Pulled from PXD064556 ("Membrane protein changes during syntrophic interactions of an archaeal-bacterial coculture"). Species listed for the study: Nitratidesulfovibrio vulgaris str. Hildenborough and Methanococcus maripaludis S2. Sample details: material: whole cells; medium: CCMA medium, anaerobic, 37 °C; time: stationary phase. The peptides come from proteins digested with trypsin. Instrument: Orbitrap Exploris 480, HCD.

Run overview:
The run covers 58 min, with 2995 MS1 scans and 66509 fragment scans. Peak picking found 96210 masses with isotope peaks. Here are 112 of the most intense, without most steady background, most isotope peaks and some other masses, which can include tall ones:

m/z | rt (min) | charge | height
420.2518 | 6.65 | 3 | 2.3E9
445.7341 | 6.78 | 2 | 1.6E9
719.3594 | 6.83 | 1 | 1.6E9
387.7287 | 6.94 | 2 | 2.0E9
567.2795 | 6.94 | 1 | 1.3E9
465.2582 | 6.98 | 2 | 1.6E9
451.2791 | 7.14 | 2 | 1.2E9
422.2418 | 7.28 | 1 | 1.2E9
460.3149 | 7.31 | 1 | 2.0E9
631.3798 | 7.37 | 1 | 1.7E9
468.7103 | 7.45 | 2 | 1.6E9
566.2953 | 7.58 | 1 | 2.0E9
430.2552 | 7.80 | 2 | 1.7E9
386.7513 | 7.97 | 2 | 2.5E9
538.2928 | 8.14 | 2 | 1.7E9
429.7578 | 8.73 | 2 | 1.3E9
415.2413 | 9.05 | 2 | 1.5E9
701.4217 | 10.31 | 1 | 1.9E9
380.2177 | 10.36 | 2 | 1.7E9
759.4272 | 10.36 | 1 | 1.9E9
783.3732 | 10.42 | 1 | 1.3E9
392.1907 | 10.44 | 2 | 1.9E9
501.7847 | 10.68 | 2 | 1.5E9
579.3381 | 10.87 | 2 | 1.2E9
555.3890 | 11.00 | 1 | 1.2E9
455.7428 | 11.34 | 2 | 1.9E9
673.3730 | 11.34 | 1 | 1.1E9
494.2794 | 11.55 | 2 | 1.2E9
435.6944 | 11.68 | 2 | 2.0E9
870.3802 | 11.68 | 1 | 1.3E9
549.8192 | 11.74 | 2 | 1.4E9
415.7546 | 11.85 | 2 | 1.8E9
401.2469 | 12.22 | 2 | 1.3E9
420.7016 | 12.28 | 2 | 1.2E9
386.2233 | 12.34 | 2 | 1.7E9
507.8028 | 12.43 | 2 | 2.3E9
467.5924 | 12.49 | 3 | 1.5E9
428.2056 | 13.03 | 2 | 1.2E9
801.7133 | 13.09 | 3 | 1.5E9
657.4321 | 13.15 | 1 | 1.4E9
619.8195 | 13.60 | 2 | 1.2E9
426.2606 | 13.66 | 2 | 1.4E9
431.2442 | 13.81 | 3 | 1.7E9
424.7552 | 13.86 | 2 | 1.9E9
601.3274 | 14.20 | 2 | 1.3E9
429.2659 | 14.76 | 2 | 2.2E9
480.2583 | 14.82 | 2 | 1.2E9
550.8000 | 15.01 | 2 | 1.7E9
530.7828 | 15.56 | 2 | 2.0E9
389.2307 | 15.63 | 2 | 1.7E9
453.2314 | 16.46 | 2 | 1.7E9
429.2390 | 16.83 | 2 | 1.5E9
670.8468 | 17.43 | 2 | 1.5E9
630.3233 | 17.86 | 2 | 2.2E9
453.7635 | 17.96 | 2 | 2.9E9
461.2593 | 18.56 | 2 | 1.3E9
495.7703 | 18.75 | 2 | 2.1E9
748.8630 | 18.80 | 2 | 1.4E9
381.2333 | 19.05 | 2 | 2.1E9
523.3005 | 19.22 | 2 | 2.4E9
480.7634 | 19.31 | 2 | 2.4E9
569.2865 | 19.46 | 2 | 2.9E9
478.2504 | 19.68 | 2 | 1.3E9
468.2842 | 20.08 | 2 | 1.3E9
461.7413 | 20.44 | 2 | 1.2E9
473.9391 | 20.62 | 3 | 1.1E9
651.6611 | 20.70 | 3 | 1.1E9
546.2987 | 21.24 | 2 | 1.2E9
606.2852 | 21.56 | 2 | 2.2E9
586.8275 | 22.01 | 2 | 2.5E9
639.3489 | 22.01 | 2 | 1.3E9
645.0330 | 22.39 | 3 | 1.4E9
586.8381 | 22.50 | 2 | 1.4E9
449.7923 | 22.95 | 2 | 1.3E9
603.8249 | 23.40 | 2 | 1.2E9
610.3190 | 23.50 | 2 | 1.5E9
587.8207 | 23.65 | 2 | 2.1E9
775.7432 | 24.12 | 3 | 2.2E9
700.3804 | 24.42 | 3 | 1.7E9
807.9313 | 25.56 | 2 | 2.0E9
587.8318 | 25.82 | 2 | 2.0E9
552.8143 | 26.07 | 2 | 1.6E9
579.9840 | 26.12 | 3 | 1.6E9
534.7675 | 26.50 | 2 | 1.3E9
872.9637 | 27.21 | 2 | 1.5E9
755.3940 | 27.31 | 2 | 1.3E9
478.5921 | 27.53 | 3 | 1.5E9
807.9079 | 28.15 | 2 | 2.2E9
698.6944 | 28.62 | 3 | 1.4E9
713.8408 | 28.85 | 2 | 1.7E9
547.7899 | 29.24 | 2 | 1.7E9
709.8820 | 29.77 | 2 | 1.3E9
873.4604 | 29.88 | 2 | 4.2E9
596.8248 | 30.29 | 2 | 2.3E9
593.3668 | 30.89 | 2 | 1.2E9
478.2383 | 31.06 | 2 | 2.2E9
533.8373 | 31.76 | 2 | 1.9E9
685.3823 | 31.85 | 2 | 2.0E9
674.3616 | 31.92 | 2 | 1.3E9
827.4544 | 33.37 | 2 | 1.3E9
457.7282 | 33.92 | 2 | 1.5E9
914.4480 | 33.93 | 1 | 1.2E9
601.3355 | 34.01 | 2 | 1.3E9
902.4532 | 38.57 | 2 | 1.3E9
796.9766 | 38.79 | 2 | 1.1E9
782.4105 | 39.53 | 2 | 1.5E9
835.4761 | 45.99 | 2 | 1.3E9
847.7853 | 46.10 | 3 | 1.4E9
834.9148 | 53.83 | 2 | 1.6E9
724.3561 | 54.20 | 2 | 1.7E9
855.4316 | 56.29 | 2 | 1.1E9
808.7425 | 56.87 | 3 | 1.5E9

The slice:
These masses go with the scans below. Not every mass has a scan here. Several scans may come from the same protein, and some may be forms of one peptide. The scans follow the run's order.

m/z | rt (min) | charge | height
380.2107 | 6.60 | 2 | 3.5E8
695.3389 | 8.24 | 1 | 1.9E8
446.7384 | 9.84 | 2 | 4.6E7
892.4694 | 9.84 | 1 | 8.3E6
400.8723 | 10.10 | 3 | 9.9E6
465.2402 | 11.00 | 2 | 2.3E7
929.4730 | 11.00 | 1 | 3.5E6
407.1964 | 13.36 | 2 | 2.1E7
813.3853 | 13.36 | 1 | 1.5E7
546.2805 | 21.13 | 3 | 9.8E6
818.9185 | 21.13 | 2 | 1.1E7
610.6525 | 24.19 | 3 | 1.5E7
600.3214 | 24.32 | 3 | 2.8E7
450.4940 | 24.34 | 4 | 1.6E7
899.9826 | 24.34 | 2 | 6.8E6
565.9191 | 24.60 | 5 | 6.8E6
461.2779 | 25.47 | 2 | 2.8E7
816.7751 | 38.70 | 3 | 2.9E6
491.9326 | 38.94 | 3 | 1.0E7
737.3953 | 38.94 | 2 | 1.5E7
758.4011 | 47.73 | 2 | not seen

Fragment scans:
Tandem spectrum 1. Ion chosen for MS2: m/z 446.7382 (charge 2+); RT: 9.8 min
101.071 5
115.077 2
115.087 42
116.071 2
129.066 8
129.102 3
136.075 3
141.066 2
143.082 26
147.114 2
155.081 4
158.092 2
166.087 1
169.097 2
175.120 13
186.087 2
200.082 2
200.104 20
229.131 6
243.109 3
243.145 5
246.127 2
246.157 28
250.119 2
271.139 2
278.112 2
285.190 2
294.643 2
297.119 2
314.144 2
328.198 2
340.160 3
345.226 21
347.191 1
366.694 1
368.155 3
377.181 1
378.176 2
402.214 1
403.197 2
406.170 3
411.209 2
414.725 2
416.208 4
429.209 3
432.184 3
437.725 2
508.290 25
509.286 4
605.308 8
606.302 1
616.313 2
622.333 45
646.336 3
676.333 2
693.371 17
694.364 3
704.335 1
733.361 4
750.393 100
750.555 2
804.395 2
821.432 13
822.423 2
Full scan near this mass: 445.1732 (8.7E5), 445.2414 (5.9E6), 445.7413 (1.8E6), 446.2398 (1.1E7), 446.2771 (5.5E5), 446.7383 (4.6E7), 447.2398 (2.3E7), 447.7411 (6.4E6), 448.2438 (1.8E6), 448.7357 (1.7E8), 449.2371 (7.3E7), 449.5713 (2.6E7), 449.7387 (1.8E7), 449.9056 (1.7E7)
Identified fragments:
ion	m/z
y1 +R	175.120
y2 +A	246.157
y3 +V	345.226
y4 +Y	508.290
y5 +N	622.333
y6 +A	693.371
y6(2+)	347.191
y7 +G	750.393
y8 +A	821.432
b2 +AA	143.082
b3 +G	200.104
b4 +A	271.139
y1-NH3	158.092
y2-NH3	229.131
y3-NH3	328.198
y5-NH3	605.308
y7-NH3	733.361
b5-NH3	368.155
a2	115.087
a4	243.145
int AG-CO	101.071
int AG	129.066
int AN	186.087
int GAN	243.109
int NY-CO	250.119
int NY	278.112
int NYV	377.181
immonium Y	136.075
Suggested sequence: AAGANYVAR, 99%

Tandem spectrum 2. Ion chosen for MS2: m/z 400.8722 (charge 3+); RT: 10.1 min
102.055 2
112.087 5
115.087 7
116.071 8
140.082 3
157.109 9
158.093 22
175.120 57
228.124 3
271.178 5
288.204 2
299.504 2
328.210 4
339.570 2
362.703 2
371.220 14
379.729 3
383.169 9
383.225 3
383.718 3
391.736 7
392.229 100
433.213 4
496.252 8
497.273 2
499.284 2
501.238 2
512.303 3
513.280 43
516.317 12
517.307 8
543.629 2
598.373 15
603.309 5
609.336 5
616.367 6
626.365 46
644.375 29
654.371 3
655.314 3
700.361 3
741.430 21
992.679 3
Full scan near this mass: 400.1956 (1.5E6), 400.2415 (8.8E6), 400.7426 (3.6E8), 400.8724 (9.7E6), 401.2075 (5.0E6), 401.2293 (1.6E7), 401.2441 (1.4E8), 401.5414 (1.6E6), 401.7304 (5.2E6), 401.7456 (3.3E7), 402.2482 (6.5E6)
Identified fragments:
ion	m/z
y1 +R	175.120
y3 +EE	433.213
y5 +GL	603.309
y6 +P	700.361
b4	501.238
b6 +PG	655.314
y1-H2O	157.109
y1-NH3	158.093
b3-NH3	383.169
immonium E	102.055
immonium R-NH3	112.087
Suggested sequence: DRQTPGLEER, 75%

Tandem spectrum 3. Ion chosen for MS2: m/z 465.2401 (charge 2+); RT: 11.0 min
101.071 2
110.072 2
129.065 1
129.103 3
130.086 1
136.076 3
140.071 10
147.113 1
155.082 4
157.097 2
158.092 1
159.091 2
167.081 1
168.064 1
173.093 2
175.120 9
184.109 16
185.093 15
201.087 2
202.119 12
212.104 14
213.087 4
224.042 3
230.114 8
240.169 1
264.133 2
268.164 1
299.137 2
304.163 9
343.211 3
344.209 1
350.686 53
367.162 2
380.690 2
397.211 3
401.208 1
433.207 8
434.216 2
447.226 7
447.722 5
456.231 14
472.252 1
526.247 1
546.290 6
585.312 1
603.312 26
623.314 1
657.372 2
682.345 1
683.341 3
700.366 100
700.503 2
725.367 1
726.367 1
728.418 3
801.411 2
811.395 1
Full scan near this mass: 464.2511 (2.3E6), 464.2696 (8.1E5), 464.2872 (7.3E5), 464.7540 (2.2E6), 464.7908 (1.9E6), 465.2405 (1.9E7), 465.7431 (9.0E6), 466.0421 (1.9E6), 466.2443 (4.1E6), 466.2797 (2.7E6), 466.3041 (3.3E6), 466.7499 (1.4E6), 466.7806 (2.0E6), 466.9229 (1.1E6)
Identified fragments:
ion	m/z
y1 +R	175.120
y2 +E	304.163
y3 +E	433.207
y4 +L	546.290
y5 +G	603.312
y6 +P	700.366
y6(2+)	350.686
y7 +T	801.411
y7(2+)	401.208
b2 +QT	230.114
y1-NH3	158.092
y6-NH3	683.341
b2-H2O	212.104
b2-NH3	213.087
b4-NH3	367.162
a1	101.071
a2	202.119
parent-H2O(2+)	456.231
int PG	155.082
int PGLE	397.211
Suggested sequence: QTPGLEER, 99%

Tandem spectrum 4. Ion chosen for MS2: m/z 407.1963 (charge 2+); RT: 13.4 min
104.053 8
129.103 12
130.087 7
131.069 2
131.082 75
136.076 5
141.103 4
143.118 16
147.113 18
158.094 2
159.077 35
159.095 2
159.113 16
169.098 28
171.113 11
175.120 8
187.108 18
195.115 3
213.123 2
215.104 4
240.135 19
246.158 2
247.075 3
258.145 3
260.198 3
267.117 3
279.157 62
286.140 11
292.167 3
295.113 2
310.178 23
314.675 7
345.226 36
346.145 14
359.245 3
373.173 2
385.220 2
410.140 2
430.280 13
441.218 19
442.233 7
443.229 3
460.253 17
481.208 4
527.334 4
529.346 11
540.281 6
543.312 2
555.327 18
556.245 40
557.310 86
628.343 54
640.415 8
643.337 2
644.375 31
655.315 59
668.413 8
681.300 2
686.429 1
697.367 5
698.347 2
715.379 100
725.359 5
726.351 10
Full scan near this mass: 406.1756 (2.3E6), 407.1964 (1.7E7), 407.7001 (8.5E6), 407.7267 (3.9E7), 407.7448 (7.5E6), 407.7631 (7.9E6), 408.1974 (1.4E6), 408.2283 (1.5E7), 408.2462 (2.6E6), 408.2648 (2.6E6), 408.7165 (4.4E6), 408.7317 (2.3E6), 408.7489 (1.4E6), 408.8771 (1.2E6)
Identified fragments:
ion	m/z
y1 +K	147.113
y2 +Y	310.178
y3 +M	441.218
y4 +D	556.245
y5 +V	655.315
y6 +A	726.351
b2 +SA	159.077
b3 +V	258.145
b4 +D	373.173
y1-H2O	129.103
y1-NH3	130.087
y2-H2O	292.167
b3-H2O	240.135
a2	131.082
int VDM	346.145
int DMY	410.140
immonium M	104.053
immonium Y	136.076
Suggested sequence: SAVDMYK, 99%
Probably co-isolated: VADVAIAR (2+), giving b2 171.113, y1 175.120, y2 246.158, b3 286.140, y3 359.245, y4 430.280, y5 529.346, y6 644.375

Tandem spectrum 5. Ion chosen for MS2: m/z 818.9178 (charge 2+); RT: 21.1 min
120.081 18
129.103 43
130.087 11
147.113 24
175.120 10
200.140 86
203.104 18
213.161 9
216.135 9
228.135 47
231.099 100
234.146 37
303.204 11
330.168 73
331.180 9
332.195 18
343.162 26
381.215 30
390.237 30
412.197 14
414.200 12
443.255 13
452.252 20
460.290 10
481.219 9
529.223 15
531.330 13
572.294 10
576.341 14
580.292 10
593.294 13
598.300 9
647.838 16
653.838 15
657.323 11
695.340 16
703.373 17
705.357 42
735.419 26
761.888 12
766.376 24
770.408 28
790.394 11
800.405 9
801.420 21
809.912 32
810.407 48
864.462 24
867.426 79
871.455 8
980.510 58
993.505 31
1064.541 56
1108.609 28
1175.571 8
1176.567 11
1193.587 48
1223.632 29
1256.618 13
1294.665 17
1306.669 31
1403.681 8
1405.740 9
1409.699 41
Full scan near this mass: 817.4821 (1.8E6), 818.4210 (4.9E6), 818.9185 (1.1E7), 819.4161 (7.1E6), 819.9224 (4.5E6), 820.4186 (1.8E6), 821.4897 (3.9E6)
Identified fragments:
ion	m/z
y1 +K	147.113
y2 +S	234.146
y3 +F	381.215
y4 +A	452.252
y6 +NE	695.340
y7 +A	766.376
y8 +T	867.426
y9 +I	980.510
y10 +K	1108.609
y11 +D	1223.632
y12 +A	1294.665
y12(2+)	647.838
y13 +D	1409.699
y13(2+)	705.357
y14(2+) +I	761.888
b2 +NI	228.135
b3 +D	343.162
b4 +A	414.200
b5 +D	529.223
b6 +K	657.323
b7 +I	770.408
b8 +T	871.455
b11(2+) +ANE	593.294
b12 +A	1256.618
b13 +F	1403.681
y1-H2O	129.103
y1-NH3	130.087
y2-H2O	216.135
a2	200.140
parent-H2O(2+)	809.912
parent-NH3(2+)	810.407
immonium F	120.081
Suggested sequence: NIDADKITANEAFSK, 99%

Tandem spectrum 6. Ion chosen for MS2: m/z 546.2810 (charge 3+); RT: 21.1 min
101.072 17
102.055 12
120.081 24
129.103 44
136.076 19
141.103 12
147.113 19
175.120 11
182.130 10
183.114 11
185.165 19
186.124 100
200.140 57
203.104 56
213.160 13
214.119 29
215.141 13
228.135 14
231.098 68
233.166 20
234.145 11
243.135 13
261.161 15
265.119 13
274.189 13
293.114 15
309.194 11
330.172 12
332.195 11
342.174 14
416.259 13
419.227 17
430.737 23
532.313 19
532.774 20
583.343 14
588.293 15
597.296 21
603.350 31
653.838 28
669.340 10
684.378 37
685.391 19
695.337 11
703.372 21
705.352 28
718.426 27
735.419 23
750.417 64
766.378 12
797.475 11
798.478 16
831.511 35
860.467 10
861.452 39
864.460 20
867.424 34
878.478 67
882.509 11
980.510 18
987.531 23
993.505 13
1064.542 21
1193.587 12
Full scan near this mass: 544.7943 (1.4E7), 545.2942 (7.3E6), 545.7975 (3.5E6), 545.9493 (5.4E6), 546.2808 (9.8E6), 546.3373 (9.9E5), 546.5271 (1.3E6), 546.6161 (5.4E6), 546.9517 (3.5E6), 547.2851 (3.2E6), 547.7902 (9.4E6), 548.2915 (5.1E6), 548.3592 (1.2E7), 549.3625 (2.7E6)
The same neutral mass as scan 5, in a different charge state and at about the same time. Recurring here: that scan's b2, y1, y2, y6, y7, y8, y9 and y13(2+).
Identified fragments:
ion	m/z
y1 +K	147.113
y2 +S	234.145
y6	695.337
y7 +A	766.378
y8 +T	867.424
y9 +I	980.510
y13(2+)	705.352
b2 +NI	228.135
y1-H2O	129.103
a2	200.140
immonium E	102.055
immonium F	120.081
Suggested sequence: NIDADKITANEAFSK, 98%
Probably co-isolated: TEVLEAEEGFAKGQK (3+), giving b2 231.098, y3 332.195, y7 735.419, y8 864.460, y9 993.505, y10 1064.542, y11 1193.587

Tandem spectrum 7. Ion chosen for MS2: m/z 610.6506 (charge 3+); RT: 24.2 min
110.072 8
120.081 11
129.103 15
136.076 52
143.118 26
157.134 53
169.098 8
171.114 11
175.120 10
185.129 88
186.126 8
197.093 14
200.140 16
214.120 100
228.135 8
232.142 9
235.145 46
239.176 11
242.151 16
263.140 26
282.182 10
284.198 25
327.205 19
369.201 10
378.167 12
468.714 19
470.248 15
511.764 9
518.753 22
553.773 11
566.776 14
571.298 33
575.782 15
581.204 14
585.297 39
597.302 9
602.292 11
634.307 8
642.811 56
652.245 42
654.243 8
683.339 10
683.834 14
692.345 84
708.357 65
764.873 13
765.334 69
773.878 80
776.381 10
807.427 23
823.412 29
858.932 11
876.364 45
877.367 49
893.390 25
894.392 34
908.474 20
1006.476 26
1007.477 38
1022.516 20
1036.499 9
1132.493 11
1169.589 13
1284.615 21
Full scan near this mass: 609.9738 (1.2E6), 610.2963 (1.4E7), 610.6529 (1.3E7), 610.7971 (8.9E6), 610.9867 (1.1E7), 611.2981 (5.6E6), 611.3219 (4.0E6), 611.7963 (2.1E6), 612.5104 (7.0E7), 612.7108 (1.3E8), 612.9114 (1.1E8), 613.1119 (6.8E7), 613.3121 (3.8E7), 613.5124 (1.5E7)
Identified fragments:
ion	m/z
y1 +R	175.120
y2 +G	232.142
y3 +H	369.201
y4 +T	470.248
y5 +T	571.298
y6 +H	708.357
y7 +V	807.427
y8 +T	908.474
y9 +N	1022.516
y9(2+)	511.764
y10 +F	1169.589
y10(2+)	585.297
y11 +D	1284.615
y11(2+)	642.811
y12(2+) +V	692.345
y13(2+) +Y	773.878
y14(2+) +V	823.412
y15(2+) +A	858.932
b2 +LA	185.129
b3 +V	284.198
y12-H2O(2+)	683.339
y12-NH3(2+)	683.834
y13-H2O(2+)	764.873
a2	157.134
int AV-CO	143.118
int AV	171.114
int VY-CO	235.145
int VY	263.140
int YVD	378.167
immonium H	110.072
immonium F	120.081
immonium Y	136.076
Suggested sequence: LAVYVDFNTVHTTHGR, 99%

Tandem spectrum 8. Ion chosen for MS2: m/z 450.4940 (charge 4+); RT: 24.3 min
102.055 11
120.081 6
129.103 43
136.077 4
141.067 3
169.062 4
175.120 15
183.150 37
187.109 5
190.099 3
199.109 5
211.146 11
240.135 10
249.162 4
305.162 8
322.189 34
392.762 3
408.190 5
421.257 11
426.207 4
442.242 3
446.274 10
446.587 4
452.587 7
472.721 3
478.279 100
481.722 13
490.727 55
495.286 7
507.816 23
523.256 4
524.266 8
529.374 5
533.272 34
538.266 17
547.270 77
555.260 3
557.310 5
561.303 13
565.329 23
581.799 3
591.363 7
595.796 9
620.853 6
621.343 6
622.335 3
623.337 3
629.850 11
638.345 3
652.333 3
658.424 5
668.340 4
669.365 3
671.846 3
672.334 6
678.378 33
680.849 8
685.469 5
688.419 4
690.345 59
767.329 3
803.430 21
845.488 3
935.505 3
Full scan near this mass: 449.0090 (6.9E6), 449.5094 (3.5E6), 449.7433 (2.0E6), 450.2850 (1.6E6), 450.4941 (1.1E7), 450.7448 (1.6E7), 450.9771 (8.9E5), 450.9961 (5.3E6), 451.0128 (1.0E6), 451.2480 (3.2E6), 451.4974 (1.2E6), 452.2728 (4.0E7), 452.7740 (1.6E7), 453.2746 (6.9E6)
Identified fragments:
ion	m/z
y1 +R	175.120
y2 +F	322.189
y3 +V	421.257
y4 +G	478.279
y5 +I	591.363
y6 +P	688.419
y9(2+) +GRI	507.816
y10(2+) +D	565.329
y11(2+) +E	629.850
y12(2+) +P	678.378
y12(3+)	452.587
y13(3+) +K	495.286
y15(3+) +GE	557.310
y2-NH3	305.162
y11-NH3(2+)	621.343
b2-H2O	169.062
b5-H2O	523.256
b7-H2O	767.329
b9-H2O(2+)	490.727
b10-H2O(2+)	547.270
b11-H2O(2+)	595.796
b12-H2O(2+)	652.333
b13-H2O(2+)	680.849
a1	102.055
int IP-CO	183.150
int IP	211.146
int DGRI	442.242
int PEDGRI	668.340
immonium F	120.081
Suggested sequence: EGEKPEDGRIPIGVFR, 99%

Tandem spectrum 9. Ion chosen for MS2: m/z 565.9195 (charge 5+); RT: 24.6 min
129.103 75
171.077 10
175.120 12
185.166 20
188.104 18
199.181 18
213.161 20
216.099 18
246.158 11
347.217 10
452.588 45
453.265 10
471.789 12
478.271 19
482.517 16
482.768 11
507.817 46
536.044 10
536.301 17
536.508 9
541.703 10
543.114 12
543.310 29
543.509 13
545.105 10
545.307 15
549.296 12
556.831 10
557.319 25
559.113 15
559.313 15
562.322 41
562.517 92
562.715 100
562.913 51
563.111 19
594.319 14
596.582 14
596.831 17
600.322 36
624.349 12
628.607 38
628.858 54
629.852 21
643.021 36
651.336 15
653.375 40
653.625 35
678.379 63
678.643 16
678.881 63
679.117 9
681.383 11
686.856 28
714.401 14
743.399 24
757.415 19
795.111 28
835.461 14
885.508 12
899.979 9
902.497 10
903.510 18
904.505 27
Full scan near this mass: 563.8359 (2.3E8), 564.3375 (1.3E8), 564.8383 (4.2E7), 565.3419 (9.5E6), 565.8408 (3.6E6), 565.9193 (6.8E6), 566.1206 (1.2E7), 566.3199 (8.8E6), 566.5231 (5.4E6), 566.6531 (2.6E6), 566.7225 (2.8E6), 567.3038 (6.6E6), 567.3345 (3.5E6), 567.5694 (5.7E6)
Relative to scan 8, this peptide measures about 1026.61 Da heavier. The peaks in common include that scan's y1, y9(2+), y11(2+), y12(2+) and y12(3+).
Identified fragments:
ion	m/z
y1 +R	175.120
y9(2+)	507.817
y11(2+) +ED	629.852
y12(2+) +P	678.379
y12(3+)	452.588
y15(2+) +GEK	835.461
y16(2+) +E	899.979
y16(3+)	600.322
y17(3+) +K	643.021
y19(3+) +TL	714.401
y20(3+) +E	757.415
y21(3+) +I	795.111
y24(3+) +TVK	904.505
y24(5+)	543.114
b2 +NT	216.099
a2	188.104
parent-H2O(5+)	562.322
parent-NH3(5+)	562.517
y24(5+)+i	543.310
y24(5+)+2i	543.509
parent-NH3(5+)+i	562.715
parent-NH3(5+)+2i	562.913
parent-NH3(5+)+3i	563.111
y12(2+)+i	678.881
Suggested sequence: NTVKIETLKEGEKPEDGRIPIGVFR, 99%

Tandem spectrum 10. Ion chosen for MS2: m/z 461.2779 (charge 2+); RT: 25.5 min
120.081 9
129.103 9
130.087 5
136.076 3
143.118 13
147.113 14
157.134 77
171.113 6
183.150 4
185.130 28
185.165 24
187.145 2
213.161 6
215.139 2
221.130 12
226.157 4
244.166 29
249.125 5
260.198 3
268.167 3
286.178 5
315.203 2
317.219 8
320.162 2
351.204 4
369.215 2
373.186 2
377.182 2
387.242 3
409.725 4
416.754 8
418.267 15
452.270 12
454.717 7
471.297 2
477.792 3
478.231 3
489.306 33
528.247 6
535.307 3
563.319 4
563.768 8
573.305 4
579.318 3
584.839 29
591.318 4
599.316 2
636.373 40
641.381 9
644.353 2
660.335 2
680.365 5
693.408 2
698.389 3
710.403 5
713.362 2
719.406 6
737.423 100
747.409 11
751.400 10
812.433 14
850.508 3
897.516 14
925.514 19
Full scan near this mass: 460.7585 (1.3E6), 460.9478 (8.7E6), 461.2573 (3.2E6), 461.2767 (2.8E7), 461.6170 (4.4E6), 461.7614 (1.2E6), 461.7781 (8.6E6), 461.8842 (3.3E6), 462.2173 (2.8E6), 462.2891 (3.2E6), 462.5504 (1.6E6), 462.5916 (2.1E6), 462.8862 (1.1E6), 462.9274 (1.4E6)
Identified fragments:
ion	m/z
y1 +K	147.113
y2 +I	260.198
y3 +G	317.219
y4 +T	418.267
y5 +A	489.306
y6 +F	636.373
y7 +T	737.423
y7(2+)	369.215
y8 +L	850.508
b2 +AL	185.130
b3 +T	286.178
y1-H2O	129.103
y1-NH3	130.087
y5-H2O	471.297
y7-H2O	719.406
y8-H2O(2+)	416.754
b3-H2O	268.167
a2	157.134
parent-H2O(2+)	452.270
int LT-CO	187.145
int LT	215.139
int TF-CO	221.130
int TF	249.125
int TFA	320.162
int FATG	377.182
immonium F	120.081
Suggested sequence: ALTFATGIK, 99%
Probably co-isolated: GLATEVFGK (2+), giving b2 171.113, y3 351.204, y5 579.318, y6 680.365, y7 751.400

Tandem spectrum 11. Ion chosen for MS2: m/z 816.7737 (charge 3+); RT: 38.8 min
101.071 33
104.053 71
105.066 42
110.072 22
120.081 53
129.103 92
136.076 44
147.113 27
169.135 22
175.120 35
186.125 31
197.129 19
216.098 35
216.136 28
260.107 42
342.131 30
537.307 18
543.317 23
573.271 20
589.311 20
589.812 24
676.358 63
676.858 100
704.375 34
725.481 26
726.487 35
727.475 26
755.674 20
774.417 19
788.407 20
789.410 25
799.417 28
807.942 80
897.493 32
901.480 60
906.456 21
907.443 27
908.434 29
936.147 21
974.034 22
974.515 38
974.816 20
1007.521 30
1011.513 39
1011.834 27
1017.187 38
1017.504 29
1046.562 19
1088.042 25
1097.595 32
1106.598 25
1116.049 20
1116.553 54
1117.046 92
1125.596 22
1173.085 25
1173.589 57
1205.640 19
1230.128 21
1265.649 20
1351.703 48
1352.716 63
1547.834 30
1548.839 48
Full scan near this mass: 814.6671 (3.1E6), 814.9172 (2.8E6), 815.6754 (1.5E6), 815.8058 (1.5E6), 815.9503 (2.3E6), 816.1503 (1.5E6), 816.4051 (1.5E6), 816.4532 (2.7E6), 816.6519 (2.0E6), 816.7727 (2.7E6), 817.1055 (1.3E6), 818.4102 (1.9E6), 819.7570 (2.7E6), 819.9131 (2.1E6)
Identified fragments:
ion	m/z
y1 +K	147.113
y7	897.493
y9 +DI	1125.596
y11 +PE	1351.703
y11(2+)	676.358
y13 +PV	1547.834
y13(2+)	774.417
b3 +GAM	260.107
b6 +VDV	573.271
b8 +SK	788.407
b9 +I	901.480
b11 +PV	1097.595
y1-H2O	129.103
b12-NH3(2+)	589.311
a2	101.071
int PED	342.131
immonium M	104.053
immonium H	110.072
b12-NH3(2+)+i	589.812
y11(2+)+i	676.858
y11+i	1352.716
y13+i	1548.839
Suggested sequence: GAMVDVSKIPVPEDISLNHWLK, 90%

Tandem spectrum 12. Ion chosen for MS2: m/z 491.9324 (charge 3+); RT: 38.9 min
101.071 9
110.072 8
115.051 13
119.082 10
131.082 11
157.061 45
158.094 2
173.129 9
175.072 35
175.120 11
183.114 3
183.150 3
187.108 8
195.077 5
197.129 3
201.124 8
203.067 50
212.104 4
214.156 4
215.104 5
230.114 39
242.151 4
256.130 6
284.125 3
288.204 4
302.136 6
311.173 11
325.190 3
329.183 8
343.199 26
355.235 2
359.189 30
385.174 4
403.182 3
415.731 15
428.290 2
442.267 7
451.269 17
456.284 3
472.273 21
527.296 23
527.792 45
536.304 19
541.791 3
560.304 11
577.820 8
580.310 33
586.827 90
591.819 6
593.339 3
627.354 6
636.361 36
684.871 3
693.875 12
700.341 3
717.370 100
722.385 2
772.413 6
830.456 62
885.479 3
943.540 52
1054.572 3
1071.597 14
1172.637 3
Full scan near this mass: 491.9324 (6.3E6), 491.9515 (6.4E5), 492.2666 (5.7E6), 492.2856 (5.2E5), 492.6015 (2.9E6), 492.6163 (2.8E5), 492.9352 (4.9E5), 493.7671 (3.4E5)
Identified fragments:
ion	m/z
y1 +R	175.120
y2 +L	288.204
y3 +Y	451.269
y4 +E	580.310
y5 +H	717.370
y5(2+)	359.189
y6 +I	830.456
y6(2+)	415.731
y7 +L	943.540
y7(2+)	472.273
y8 +Q	1071.597
y8(2+)	536.304
y9 +T	1172.637
y9(2+)	586.827
y10(2+) +V	636.361
y11(2+) +D	693.875
b2 +SD	203.067
b3 +V	302.136
b4 +T	403.182
y1-NH3	158.094
y5-NH3	700.341
y8-NH3	1054.572
y8-H2O(2+)	527.296
y8-NH3(2+)	527.792
y9-H2O(2+)	577.820
y10-H2O(2+)	627.354
y11-H2O(2+)	684.871
b3-H2O	284.125
b4-H2O	385.174
a2	175.072
int VT-CO	173.129
int VT-H2O	183.114
int DV-CO	187.108
int VT	201.124
int TQ-H2O	212.104
int QL-CO	214.156
int DV	215.104
int TQ	230.114
int QL	242.151
int VTQ-H2O	311.173
int TQL-H2O	325.190
int VTQ	329.183
int TQL	343.199
int QLI	355.235
int VTQL	442.267
int TQLI	456.284
immonium Q	101.071
immonium H	110.072
Suggested sequence: SDVTQLIHEYLR, 99%

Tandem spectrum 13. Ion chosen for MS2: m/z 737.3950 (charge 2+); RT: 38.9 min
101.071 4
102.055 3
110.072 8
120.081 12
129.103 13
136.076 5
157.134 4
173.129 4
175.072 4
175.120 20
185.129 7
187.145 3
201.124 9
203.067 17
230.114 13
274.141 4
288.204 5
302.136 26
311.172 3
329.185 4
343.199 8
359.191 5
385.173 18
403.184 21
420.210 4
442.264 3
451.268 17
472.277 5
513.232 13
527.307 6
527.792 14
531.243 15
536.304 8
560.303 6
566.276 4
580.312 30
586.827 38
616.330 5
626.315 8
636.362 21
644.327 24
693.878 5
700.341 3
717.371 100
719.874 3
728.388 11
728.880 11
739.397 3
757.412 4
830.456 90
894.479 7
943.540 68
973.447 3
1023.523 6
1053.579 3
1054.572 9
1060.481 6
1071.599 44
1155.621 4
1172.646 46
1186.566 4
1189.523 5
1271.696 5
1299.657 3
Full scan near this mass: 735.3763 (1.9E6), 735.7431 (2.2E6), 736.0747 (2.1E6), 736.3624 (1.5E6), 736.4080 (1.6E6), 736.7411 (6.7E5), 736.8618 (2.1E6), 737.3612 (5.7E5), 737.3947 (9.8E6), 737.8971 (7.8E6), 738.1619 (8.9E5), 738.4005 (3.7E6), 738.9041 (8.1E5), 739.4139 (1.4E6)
The same neutral mass as scan 12, in a different charge state and at about the same time. Recurring here: that scan's y7, y7(2+), y8, y8(2+), y9, y9(2+), y10(2+) and y11(2+).
Identified fragments:
ion	m/z
y1 +R	175.120
y2 +L	288.204
y3 +Y	451.268
y4 +E	580.312
y5 +H	717.371
y6 +I	830.456
y7 +L	943.540
y7(2+)	472.277
y8 +Q	1071.599
y8(2+)	536.304
y9 +T	1172.646
y9(2+)	586.827
y10(2+) +V	636.362
y11(2+) +D	693.878
b2 +SD	203.067
b3 +V	302.136
b4 +T	403.184
b5 +Q	531.243
b6 +L	644.327
b7 +I	757.412
b8 +H	894.479
b9 +E	1023.523
b11 +YL	1299.657
y5-NH3	700.341
y8-H2O	1053.579
y8-NH3	1054.572
y8-NH3(2+)	527.792
y9-NH3	1155.621
b4-H2O	385.173
b5-H2O	513.232
b6-H2O	626.315
b7-H2O	739.397
a2	175.072
a3	274.141
a6	616.330
parent-H2O(2+)	728.388
parent-NH3(2+)	728.880
int VT-CO	173.129
int VT	201.124
int TQ	230.114
int VTQ-H2O	311.172
int VTQ	329.185
int TQL	343.199
int VTQL	442.264
immonium Q	101.071
immonium E	102.055
immonium H	110.072
immonium Y	136.076
Suggested sequence: SDVTQLIHEYLR, 99%

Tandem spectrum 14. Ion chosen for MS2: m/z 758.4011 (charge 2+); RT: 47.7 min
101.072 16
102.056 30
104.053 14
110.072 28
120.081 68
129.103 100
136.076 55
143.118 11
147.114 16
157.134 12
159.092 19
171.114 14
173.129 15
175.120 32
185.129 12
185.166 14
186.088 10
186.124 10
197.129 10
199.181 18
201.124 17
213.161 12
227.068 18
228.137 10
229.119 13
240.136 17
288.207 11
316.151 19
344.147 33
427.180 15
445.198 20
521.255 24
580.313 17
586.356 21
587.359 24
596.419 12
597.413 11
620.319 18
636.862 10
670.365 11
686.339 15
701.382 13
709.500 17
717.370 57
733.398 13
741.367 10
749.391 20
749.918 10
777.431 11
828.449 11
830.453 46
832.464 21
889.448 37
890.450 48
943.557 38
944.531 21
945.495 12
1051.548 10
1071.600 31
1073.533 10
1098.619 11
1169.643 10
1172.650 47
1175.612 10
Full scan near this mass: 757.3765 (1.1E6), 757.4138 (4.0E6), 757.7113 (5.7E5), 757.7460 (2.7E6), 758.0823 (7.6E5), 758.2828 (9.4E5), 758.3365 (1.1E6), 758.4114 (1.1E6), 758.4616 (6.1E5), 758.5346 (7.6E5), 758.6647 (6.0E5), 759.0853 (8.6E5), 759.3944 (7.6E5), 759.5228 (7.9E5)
Against scan 13, the neutral mass is about 42.01 Da heavier. The peaks in common include scan 13's y1, y2, y4, y5, y6, y8 and y9. Moved by the same mass: that scan's b3 to 344.147, b4 to 445.198, b6 to 686.339.
Identified fragments:
ion	m/z
y1 +R	175.120
y2 +L	288.207
y4 +EY	580.313
y5 +H	717.370
y6 +I	830.453
y8 +QL	1071.600
y9 +T	1172.650
b3 +[+42.0106]-SDV	344.147
b4 +T	445.198
b6 +QL	686.339
b2-H2O	227.068
a1	102.056
a3	316.151
parent-H2O(2+)	749.391
immonium Q	101.072
immonium H	110.072
immonium Y	136.076
Suggested sequence: [+42.0106]-SDVTQLIHEYLR, 99%
Probably co-isolated: KAAVILISDGEANVGMDPVTAAK (3+), giving y1 147.114, y6 586.356, b6 596.419, y7 701.382, b7 709.500, y9 889.448

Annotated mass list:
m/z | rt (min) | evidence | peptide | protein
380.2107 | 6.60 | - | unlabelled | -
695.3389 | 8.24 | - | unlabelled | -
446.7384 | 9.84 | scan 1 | AAGANYVAR | Pyruvate ferredoxin oxidoreductase, beta subunit, putative (Q72AP6)
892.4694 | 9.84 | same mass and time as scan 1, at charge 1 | AAGANYVAR | Pyruvate ferredoxin oxidoreductase, beta subunit, putative (Q72AP6)
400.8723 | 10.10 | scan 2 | DRQTPGLEER (uncertain) | Pyruvate ferredoxin oxidoreductase, beta subunit, putative (Q72AP6), if the peptide is right
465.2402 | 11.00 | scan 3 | QTPGLEER | Pyruvate ferredoxin oxidoreductase, beta subunit, putative (Q72AP6)
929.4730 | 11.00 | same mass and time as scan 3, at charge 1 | QTPGLEER | Pyruvate ferredoxin oxidoreductase, beta subunit, putative (Q72AP6)
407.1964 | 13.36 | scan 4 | SAVDMYK | Pyruvate ferredoxin oxidoreductase, beta subunit, putative (Q72AP6)
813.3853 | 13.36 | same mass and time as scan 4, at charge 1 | SAVDMYK | Pyruvate ferredoxin oxidoreductase, beta subunit, putative (Q72AP6)
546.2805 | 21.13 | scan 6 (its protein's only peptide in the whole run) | NIDADKITANEAFSK | MMP0642 (rests on one peptide)
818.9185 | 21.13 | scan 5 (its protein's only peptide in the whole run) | NIDADKITANEAFSK | MMP0642 (rests on one peptide)
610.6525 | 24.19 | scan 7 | LAVYVDFNTVHTTHGR | Pyruvate ferredoxin oxidoreductase, beta subunit, putative (Q72AP6)
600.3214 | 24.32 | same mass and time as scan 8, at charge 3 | EGEKPEDGRIPIGVFR | Pyruvate ferredoxin oxidoreductase, beta subunit, putative (Q72AP6)
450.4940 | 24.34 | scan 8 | EGEKPEDGRIPIGVFR | Pyruvate ferredoxin oxidoreductase, beta subunit, putative (Q72AP6)
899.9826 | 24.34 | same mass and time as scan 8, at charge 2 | EGEKPEDGRIPIGVFR | Pyruvate ferredoxin oxidoreductase, beta subunit, putative (Q72AP6)
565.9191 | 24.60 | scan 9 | NTVKIETLKEGEKPEDGRIPIGVFR | Pyruvate ferredoxin oxidoreductase, beta subunit, putative (Q72AP6)
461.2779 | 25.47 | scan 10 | ALTFATGIK | Pyruvate ferredoxin oxidoreductase, beta subunit, putative (Q72AP6)
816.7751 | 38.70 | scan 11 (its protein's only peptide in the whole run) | GAMVDVSKIPVPEDISLNHWLK | Methanogenesis marker protein 2 (Q6LX22) (rests on one peptide)
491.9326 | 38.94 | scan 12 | SDVTQLIHEYLR | Pyruvate ferredoxin oxidoreductase, beta subunit, putative (Q72AP6)
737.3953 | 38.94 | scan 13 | SDVTQLIHEYLR | Pyruvate ferredoxin oxidoreductase, beta subunit, putative (Q72AP6)
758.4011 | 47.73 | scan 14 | [+42.0106]-SDVTQLIHEYLR | Pyruvate ferredoxin oxidoreductase, beta subunit, putative (Q72AP6)

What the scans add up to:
- Scans 1, 3, 4, 7, 8, 9, 10, 12, 13 and 14: 8 peptides of Pyruvate ferredoxin oxidoreductase, beta subunit, putative (DVU_1946, Q72AP6, Nitratidesulfovibrio vulgaris). These scans cover residues 2-13, 61-85, 167-175, 218-224, 229-253 and 256-263 of its 276 residues. Scan 2 may belong here too.